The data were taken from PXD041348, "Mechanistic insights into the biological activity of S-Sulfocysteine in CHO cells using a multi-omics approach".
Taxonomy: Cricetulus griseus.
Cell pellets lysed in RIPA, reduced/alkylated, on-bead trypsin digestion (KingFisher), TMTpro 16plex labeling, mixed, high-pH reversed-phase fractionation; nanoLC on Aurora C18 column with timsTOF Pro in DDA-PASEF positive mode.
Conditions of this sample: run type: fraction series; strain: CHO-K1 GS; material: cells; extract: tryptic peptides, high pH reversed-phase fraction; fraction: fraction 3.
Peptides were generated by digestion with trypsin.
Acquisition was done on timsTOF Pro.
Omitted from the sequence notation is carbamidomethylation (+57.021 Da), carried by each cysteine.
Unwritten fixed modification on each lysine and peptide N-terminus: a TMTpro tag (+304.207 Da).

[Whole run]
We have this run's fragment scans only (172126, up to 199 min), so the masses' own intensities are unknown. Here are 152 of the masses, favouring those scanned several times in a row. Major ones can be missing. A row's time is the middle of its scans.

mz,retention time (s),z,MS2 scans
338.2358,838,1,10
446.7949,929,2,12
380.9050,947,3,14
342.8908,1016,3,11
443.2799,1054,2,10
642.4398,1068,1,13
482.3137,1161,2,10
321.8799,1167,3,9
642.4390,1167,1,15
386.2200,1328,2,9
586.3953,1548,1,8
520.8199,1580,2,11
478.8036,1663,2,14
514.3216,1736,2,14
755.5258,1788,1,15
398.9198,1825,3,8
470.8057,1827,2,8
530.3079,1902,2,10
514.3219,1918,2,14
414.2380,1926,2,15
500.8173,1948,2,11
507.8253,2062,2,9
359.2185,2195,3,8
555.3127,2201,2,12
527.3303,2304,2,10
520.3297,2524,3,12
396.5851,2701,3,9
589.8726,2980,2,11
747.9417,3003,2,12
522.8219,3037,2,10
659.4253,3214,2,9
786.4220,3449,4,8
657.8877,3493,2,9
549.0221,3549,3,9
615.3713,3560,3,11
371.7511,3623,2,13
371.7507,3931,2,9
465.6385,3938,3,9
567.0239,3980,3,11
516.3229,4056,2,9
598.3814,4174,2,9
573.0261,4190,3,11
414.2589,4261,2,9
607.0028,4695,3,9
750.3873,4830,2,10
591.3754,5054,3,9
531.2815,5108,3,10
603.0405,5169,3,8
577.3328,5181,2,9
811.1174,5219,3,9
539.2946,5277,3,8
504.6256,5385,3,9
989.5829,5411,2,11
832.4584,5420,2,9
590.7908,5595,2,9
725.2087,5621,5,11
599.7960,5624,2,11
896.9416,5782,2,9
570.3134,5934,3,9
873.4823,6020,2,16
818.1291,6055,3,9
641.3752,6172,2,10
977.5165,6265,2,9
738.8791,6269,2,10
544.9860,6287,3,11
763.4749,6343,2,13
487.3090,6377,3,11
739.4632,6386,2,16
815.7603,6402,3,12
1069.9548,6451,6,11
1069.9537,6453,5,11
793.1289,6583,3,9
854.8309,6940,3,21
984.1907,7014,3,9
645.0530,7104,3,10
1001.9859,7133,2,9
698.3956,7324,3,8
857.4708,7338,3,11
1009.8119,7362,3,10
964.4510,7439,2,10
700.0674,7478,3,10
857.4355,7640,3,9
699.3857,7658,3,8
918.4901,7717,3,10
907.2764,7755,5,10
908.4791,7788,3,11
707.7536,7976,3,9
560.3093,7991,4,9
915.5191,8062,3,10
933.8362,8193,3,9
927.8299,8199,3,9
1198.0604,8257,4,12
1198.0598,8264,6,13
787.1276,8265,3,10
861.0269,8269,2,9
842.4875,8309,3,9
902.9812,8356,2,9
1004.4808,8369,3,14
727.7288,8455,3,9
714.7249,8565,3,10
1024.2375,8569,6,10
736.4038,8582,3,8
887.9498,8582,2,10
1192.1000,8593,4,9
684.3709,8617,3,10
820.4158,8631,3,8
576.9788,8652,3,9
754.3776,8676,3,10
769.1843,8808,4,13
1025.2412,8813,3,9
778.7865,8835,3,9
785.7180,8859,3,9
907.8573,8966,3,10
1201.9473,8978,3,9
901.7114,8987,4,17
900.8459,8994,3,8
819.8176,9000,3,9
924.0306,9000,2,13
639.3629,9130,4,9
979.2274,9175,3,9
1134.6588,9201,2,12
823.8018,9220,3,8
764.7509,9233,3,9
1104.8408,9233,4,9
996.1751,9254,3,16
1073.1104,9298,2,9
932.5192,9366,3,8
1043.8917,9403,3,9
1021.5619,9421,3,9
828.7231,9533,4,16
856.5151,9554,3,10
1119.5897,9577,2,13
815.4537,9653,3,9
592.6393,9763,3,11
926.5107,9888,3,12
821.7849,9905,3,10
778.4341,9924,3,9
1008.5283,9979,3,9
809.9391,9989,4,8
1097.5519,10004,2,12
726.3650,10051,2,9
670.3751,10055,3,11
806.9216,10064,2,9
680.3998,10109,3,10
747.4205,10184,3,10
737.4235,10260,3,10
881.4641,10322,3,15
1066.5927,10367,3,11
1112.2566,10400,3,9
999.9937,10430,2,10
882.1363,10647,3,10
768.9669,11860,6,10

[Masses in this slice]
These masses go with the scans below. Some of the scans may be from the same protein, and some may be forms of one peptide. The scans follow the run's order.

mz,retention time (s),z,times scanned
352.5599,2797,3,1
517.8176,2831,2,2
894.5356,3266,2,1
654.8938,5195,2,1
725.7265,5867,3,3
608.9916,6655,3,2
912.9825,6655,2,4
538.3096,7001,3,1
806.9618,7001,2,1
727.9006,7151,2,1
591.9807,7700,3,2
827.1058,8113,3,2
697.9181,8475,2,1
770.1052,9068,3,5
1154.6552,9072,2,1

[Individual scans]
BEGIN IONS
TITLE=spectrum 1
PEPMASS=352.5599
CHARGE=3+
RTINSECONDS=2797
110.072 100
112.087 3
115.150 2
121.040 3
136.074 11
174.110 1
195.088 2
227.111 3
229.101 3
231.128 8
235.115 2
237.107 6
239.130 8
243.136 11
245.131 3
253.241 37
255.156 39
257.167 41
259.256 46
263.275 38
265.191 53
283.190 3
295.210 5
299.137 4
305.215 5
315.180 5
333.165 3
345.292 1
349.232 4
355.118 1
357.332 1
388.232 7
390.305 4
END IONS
Matched peaks: 388.232 y4, 390.305 a1, 110.072 imm. H, 112.087 imm. R-NH3, 305.215 whole tag
Candidates:
1. LIHGGVR - 0.60
2. other - 0.40
From: Glycerol-3-phosphate dehydrogenase (Gpd2, G3HT22), if the peptide is right

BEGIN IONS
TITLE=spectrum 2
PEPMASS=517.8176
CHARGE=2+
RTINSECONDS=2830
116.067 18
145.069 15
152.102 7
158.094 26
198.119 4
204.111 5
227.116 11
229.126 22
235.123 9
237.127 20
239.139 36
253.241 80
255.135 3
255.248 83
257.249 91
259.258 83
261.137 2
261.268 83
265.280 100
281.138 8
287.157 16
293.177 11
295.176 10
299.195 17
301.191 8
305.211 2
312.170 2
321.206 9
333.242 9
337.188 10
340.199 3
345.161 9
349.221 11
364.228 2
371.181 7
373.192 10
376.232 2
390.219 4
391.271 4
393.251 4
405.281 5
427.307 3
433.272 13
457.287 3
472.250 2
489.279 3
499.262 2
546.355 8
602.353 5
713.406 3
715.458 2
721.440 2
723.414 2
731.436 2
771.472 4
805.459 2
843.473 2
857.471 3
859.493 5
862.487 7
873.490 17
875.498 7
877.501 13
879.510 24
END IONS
Matched peaks: 489.279 y5, 602.353 y6, 433.272 b1, 546.355 b2, 158.094 y1-NH3, 229.126 y2-NH3, 472.250 y5-NH3, 293.177 y6-NH3 2+, 771.472 b5-H2O, 843.473 b6-NH3, 405.281 a1
Candidates:
1. QLVSGAR - 0.75
2. other - 0.25
From: Glycerol-3-phosphate dehydrogenase (Gpd2, G3HT22), if the peptide is right

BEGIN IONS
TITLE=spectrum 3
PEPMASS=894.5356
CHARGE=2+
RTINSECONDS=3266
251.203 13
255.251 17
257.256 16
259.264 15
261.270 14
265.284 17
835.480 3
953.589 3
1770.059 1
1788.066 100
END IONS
Matched peaks: 835.480 y5, 953.589 b3, 1788.066 p
Candidates:
1. KTDPETGK - 0.60
2. other - 0.40
From: Glycerol-3-phosphate dehydrogenase (Gpd2, G3HT22), if the peptide is right

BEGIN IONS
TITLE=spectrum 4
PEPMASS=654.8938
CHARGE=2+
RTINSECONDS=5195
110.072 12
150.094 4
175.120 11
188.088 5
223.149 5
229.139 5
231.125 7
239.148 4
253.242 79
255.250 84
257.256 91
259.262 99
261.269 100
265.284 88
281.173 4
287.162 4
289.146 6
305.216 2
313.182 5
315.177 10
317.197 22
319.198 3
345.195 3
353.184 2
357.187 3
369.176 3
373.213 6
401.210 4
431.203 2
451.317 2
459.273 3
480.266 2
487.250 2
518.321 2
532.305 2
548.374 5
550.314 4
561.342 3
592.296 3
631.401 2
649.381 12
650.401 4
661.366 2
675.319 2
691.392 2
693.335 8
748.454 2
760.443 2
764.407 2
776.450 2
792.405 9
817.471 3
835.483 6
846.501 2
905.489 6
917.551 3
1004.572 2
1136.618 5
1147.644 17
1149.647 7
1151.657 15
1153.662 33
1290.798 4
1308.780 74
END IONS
Matched peaks: 175.120 y1, 561.342 y5, 281.173 y5 2+, 846.501 y8, 917.551 y9, 459.273 y9 2+, 550.314 b3, 649.381 b4, 748.454 b5, 835.483 b6, 532.305 b3-H2O, 817.471 b6-H2O, 1308.780 p, 305.216 whole tag
Candidates:
1. SASVVSVISR - 0.90
From: Dolichyl-diphosphooligosaccharide--protein glycosyltransferase subunit DAD1 (Dad1, G3HRC5)

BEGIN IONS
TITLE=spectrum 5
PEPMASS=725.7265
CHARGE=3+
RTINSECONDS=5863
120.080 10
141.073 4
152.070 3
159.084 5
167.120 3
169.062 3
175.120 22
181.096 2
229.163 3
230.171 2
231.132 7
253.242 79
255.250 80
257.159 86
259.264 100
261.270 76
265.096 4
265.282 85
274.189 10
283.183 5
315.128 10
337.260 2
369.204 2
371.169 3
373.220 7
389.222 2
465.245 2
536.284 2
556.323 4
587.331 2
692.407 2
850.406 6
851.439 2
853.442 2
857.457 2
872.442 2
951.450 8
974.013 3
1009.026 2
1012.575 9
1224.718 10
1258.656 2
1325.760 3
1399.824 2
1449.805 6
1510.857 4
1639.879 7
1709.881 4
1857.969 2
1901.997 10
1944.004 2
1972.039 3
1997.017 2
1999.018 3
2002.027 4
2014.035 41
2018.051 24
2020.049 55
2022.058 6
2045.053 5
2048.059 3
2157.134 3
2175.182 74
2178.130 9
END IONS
Matched peaks: 175.120 y1, 274.189 y2, 389.222 y3, 536.284 y4, 850.406 y7, 951.450 y8, 465.245 b1, 1012.575 b3, 556.323 b4 2+, 1224.718 b5, 1325.760 b6, 1510.857 b8, 1639.879 b9, 1901.997 b11, 257.159 y2-NH3, 2175.182 p, 315.128 internal GQE, 120.080 imm. F
Candidates:
1. CKDVLTGQEFDVR - 0.99
From: Glycerol-3-phosphate dehydrogenase (Gpd2, G3HT22)

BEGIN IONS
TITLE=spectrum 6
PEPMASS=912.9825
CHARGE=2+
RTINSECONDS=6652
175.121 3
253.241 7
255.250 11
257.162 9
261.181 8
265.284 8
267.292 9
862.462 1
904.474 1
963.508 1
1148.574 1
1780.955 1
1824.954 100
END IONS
Matched peaks: 175.121 y1, 1148.574 y11, 862.462 b5, 963.508 b6, 257.162 y2-NH3, 904.474 p-NH3 2+, 1824.954 p
Candidates:
1. CVINATGPFTDAVR - 0.90
From: Glycerol-3-phosphate dehydrogenase (Gpd2, G3HT22)

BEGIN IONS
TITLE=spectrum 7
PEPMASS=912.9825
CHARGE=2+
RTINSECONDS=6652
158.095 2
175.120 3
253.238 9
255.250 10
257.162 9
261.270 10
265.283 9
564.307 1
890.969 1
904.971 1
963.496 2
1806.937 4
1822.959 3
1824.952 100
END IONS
Matched peaks: 175.120 y1, 963.496 y9, 564.307 b2, 158.095 y1-NH3, 257.162 y2-NH3, 1824.952 p
Candidates:
1. CVINATGPFTDAVR - 0.60
2. other - 0.40
From: Glycerol-3-phosphate dehydrogenase (Gpd2, G3HT22), if the peptide is right

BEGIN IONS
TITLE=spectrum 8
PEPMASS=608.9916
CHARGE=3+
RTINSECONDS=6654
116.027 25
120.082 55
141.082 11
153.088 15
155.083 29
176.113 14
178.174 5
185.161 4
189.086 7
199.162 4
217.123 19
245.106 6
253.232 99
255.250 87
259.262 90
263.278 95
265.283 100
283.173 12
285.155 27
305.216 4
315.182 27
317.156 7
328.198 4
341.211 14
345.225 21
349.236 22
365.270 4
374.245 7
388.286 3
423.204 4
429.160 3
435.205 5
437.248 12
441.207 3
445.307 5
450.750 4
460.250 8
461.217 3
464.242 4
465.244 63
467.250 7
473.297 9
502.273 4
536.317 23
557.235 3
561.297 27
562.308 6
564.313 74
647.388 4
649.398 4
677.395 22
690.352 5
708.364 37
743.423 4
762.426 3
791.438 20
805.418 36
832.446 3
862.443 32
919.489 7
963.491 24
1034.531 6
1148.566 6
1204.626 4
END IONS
Matched peaks: 345.225 y3, 460.250 y4, 561.297 y5, 708.364 y6, 805.418 y7, 862.443 y8, 963.491 y9, 1034.531 y10, 1148.566 y11, 465.244 b1, 564.313 b2, 677.395 b3, 791.438 b4, 328.198 y3-NH3, 690.352 y6-H2O, 437.248 a1, 536.317 a2, 649.398 a3, 120.082 imm. F, 305.216 whole tag
Candidates:
1. CVINATGPFTDAVR - 0.99
From: Glycerol-3-phosphate dehydrogenase (Gpd2, G3HT22)

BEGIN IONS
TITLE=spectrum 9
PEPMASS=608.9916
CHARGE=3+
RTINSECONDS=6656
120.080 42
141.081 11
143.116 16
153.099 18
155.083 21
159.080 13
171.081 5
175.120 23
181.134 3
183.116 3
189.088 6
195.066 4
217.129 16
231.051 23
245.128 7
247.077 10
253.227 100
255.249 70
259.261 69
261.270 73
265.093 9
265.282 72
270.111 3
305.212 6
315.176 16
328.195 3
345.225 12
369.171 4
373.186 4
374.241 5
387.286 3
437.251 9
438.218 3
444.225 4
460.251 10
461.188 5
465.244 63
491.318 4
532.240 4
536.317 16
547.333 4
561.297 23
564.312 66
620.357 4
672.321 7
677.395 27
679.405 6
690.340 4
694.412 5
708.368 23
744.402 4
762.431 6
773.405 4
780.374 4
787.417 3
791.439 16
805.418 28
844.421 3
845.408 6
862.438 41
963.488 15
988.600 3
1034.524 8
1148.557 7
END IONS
The same precursor as scan 8 and at about the same time. The peaks in common include that scan's y4, y5, y6, y7, y8, y9, y10 and y11.
Matched peaks: 175.120 y1, 345.225 y3, 460.251 y4, 561.297 y5, 708.368 y6, 805.418 y7, 862.438 y8, 963.488 y9, 1034.524 y10, 1148.557 y11, 465.244 b1, 564.312 b2, 677.395 b3, 791.439 b4, 328.195 y3-NH3, 844.421 y8-H2O, 845.408 y8-NH3, 437.251 a1, 536.317 a2, 155.083 internal GP, 245.128 internal PF, 532.240 internal PFTDA, 120.080 imm. F, 305.212 whole tag
Candidates:
1. CVINATGPFTDAVR - 0.99
From: Glycerol-3-phosphate dehydrogenase (Gpd2, G3HT22)

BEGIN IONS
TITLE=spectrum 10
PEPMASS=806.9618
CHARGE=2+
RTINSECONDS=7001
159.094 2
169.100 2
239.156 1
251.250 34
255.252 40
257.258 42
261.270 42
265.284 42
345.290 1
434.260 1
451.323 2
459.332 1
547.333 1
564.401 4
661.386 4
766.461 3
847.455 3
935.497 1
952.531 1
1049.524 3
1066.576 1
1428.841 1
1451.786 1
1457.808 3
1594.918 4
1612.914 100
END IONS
Matched peaks: 451.323 y1, 564.401 y2, 766.461 y4, 952.531 y5, 1066.576 y6, 434.260 b1, 547.333 b2, 661.386 b3, 847.455 b4, 1049.524 b6, 1612.914 p, 159.094 imm. W
Candidates:
1. ELNWSDIK - 0.90
From: Glycerol-3-phosphate dehydrogenase (Gpd2, G3HT22)

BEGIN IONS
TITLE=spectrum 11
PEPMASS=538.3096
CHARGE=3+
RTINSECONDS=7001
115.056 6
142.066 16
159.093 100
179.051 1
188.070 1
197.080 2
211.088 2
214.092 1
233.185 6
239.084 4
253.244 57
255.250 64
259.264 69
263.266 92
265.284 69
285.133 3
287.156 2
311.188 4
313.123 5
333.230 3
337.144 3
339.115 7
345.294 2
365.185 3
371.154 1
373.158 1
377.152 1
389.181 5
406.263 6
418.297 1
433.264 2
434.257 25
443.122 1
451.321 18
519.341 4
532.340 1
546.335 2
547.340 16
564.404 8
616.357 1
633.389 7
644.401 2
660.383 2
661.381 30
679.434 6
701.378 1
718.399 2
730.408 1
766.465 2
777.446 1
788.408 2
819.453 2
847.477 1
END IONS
The same neutral mass as scan 10, at another charge and at about the same time. The peaks in common include that scan's b1, b2, b3, y1, y2 and y4.
Matched peaks: 451.321 y1, 564.404 y2, 679.434 y3, 766.465 y4, 434.257 b1, 547.340 b2, 661.381 b3, 847.477 b4, 406.263 a1, 519.341 a2, 633.389 a3, 159.093 imm. W
Candidates:
1. ELNWSDIK - 0.99
From: Glycerol-3-phosphate dehydrogenase (Gpd2, G3HT22)

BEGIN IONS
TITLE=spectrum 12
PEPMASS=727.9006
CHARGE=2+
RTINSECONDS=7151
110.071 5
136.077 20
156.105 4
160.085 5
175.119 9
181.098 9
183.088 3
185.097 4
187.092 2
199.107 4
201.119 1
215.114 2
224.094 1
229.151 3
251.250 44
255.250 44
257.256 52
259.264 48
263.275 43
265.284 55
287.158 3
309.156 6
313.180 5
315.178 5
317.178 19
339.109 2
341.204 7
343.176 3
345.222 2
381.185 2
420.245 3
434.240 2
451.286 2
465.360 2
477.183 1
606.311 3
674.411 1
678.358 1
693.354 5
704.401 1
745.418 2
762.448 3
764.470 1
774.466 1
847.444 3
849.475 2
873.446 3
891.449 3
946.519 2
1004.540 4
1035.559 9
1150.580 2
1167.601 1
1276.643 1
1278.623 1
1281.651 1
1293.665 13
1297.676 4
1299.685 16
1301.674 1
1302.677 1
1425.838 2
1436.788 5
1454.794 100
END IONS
Matched peaks: 175.119 y1, 762.448 y6, 849.475 y7, 1035.559 y8, 420.245 b1, 606.311 b2, 693.354 b3, 891.449 b5, 1004.540 b6, 1167.601 b7, 434.240 y3-NH3, 745.418 y6-NH3, 873.446 b5-H2O, 1454.794 p, 136.077 imm. Y
Candidates:
1. DWSPTLYIR - 0.90
From: Glycerol-3-phosphate dehydrogenase (Gpd2, G3HT22)

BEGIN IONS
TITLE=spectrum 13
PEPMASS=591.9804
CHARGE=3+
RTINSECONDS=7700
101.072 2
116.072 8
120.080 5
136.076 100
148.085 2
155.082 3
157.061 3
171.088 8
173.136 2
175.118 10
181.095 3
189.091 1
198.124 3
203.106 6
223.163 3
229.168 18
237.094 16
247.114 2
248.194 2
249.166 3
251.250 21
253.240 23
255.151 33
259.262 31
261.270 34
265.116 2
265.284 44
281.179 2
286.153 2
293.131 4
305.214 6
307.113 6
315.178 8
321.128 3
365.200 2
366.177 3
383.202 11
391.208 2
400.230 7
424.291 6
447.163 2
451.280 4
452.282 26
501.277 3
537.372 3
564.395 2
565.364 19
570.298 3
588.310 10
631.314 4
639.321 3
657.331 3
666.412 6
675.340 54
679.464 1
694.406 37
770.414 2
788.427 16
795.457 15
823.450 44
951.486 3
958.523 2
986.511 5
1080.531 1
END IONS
Matched peaks: 175.118 y1, 400.230 y3, 501.277 y4, 588.310 y5, 675.340 y6, 788.427 y7, 951.486 y8, 1080.531 y9, 452.282 b1, 565.364 b2, 694.406 b3, 823.450 b4, 986.511 b5, 286.153 y2-NH3, 383.202 y3-NH3, 570.298 y5-H2O, 657.331 y6-H2O, 770.414 y7-H2O, 424.291 a1, 537.372 a2, 666.412 a3, 795.457 a4, 958.523 a5, 101.072 imm. Q, 120.080 imm. F, 136.076 imm. Y, 305.214 whole tag
Candidates:
1. FLEEYLSSTPQR - 0.99
From: Dolichyl-diphosphooligosaccharide--protein glycosyltransferase subunit DAD1 (Dad1, G3HRC5)

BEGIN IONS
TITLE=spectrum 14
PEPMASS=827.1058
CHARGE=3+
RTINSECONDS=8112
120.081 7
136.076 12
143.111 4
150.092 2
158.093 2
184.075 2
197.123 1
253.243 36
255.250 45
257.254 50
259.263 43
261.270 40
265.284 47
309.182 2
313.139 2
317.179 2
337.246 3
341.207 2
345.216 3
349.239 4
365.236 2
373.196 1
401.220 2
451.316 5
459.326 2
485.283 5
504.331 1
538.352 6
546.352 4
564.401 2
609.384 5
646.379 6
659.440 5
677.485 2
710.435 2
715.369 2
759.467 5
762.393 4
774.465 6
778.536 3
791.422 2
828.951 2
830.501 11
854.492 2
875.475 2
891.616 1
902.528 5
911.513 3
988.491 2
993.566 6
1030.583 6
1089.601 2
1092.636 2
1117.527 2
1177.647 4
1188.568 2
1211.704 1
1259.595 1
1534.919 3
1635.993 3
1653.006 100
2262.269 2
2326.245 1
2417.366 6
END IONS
Matched peaks: 485.283 y4, 715.369 y6, 988.491 y8, 1117.527 y9, 1188.568 y10, 1259.595 y11, 646.379 b3, 759.467 b4, 830.501 b5, 993.566 b6, 1092.636 b7, 158.093 y1-NH3, 136.076 imm. Y
Candidates:
1. QVNLAYVQAAECLTEPVNR - 0.90
From: Glycerol-3-phosphate dehydrogenase (Gpd2, G3HT22)

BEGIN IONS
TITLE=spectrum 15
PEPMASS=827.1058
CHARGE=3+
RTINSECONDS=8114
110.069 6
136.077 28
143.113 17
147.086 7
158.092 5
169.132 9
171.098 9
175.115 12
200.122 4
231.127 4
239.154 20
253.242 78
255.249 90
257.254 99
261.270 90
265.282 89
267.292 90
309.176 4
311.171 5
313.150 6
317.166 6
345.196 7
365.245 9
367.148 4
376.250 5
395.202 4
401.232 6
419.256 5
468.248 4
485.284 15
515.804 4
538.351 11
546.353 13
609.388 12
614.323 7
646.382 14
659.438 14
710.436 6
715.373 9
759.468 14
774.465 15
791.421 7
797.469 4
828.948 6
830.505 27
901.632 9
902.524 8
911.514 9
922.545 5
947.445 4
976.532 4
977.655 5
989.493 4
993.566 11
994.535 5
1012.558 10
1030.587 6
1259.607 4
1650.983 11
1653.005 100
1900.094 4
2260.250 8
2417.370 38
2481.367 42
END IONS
Same precursor as scan 14 and at about the same time. The peaks in common include that scan's b3, b4, b5, b6, y4, y6 and y11.
Matched peaks: 485.284 y4, 614.323 y5, 715.373 y6, 1259.607 y11, 646.382 b3, 759.468 b4, 830.505 b5, 993.566 b6, 158.092 y1-NH3, 976.532 b6-NH3, 136.077 imm. Y
Candidates:
1. QVNLAYVQAAECLTEPVNR - 0.90
From: Glycerol-3-phosphate dehydrogenase (Gpd2, G3HT22)

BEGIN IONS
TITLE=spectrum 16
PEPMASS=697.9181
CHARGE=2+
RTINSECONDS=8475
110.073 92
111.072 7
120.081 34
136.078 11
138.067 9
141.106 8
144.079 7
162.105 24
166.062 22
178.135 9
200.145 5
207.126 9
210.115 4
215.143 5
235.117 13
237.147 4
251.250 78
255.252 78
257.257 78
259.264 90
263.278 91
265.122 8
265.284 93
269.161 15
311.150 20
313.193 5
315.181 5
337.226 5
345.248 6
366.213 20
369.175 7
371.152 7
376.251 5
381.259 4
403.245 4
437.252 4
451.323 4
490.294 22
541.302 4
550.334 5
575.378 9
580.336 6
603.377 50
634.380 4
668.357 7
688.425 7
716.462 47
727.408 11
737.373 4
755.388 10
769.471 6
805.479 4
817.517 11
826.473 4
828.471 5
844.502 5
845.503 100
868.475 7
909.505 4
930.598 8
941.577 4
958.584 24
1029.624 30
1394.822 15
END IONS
Matched peaks: 269.161 y2, 366.213 y3, 437.252 y4, 550.334 y5, 376.251 b1, 490.294 b2, 603.377 b3, 716.462 b4, 845.503 b5, 958.584 b6, 1029.624 b7, 828.471 b5-NH3, 575.378 a3, 930.598 a6, 1394.822 p, 110.073 imm. H
Candidates:
1. ANLLEIAPHL - 0.99
From: Glycerol-3-phosphate dehydrogenase (Gpd2, G3HT22)

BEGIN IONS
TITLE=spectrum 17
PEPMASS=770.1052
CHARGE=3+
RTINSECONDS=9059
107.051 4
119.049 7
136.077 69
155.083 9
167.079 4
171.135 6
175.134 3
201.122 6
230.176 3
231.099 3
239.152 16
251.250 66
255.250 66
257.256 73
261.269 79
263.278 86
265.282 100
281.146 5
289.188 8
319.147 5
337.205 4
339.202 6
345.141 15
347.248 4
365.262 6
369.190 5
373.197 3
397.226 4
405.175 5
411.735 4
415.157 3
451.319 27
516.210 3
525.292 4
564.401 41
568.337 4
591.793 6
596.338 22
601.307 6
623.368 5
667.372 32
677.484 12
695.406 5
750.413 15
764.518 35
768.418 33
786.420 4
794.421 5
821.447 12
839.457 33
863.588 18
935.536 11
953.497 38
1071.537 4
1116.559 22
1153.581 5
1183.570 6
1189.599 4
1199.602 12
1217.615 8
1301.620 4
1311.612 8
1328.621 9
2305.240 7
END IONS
Matched peaks: 451.319 y1, 564.401 y2, 677.484 y3, 764.518 y4, 863.588 y5, 525.292 b2, 596.338 b3, 667.372 b4, 768.418 b5, 839.457 b6, 953.497 b7, 1116.559 b8, 1217.615 b9, 750.413 b5-H2O, 821.447 b6-H2O, 1199.602 b9-H2O, 568.337 a3, 136.077 imm. Y
Candidates:
1. YGAATANYTEVVSLLK - 0.99
From: Glycerol-3-phosphate dehydrogenase (Gpd2, G3HT22)

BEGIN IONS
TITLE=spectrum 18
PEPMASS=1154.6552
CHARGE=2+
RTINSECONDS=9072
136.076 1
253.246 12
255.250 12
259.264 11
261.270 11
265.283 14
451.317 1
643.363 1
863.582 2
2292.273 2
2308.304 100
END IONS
Matched peaks: 451.317 y1, 863.582 y5, 2308.304 p, 136.076 imm. Y
Candidates:
1. YGAATANYTEVVSLLK - 0.60
2. other - 0.40
From: Glycerol-3-phosphate dehydrogenase (Gpd2, G3HT22), if the peptide is right

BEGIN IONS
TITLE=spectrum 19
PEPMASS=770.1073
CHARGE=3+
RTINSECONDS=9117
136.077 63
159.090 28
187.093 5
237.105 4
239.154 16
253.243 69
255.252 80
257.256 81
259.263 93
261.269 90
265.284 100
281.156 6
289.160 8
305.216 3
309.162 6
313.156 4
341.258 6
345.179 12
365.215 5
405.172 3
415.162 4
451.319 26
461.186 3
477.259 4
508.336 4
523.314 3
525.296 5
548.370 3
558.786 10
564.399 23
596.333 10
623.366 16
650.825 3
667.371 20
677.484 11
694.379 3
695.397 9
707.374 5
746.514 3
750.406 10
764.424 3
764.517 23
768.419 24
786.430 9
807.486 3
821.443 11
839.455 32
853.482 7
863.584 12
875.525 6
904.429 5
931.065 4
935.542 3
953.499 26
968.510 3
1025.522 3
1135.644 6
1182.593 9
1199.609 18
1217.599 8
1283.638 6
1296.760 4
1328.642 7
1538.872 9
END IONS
The same precursor as scan 17. Recurring here: that scan's b6, b7, b9, y1, y2, y3, y4 and y5.
Matched peaks: 451.319 y1, 564.399 y2, 677.484 y3, 764.517 y4, 863.584 y5, 525.296 b2, 596.333 b3, 667.371 b4, 768.419 b5, 839.455 b6, 953.499 b7, 1217.599 b9, 750.406 b5-H2O, 821.443 b6-H2O, 1328.642 b10-H2O, 764.424 p-NH3 3+, 136.077 imm. Y
Candidates:
1. YGAATANYTEVVSLLK - 0.99
From: Glycerol-3-phosphate dehydrogenase (Gpd2, G3HT22)

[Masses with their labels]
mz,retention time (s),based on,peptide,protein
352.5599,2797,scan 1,LIHGGVR (uncertain),"Gpd2, if the peptide is right"
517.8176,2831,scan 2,QLVSGAR (uncertain),"Gpd2, if the peptide is right"
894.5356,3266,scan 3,KTDPETGK (uncertain),"Gpd2, if the peptide is right"
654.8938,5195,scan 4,SASVVSVISR,Dad1
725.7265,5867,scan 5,CKDVLTGQEFDVR,Gpd2
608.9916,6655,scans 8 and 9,CVINATGPFTDAVR,Gpd2
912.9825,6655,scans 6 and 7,CVINATGPFTDAVR,Gpd2
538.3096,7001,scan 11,ELNWSDIK,Gpd2
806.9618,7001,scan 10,ELNWSDIK,Gpd2
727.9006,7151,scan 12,DWSPTLYIR,Gpd2
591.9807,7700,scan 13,FLEEYLSSTPQR,Dad1
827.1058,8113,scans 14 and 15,QVNLAYVQAAECLTEPVNR,Gpd2
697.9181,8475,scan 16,ANLLEIAPHL,Gpd2
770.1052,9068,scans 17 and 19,YGAATANYTEVVSLLK,Gpd2
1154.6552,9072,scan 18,YGAATANYTEVVSLLK (uncertain),"Gpd2, if the peptide is right"

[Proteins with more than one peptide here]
- Scans 4 and 13: 2 peptides of Dolichyl-diphosphooligosaccharide--protein glycosyltransferase subunit DAD1 (Dad1, G3HRC5). These scans cover residues 2-23 of its 113 residues.
- Scans 5, 6, 8, 9, 10, 11, 12, 14, 15, 16, 17 and 19: 7 peptides of Glycerol-3-phosphate dehydrogenase (Gpd2, G3HT22). These scans cover residues 34-52, 145-154, 239-254, 270-282, 285-298, 474-482 and 580-587 of its 727 residues. Scans 1, 2, 3, 7 and 18 may belong here too.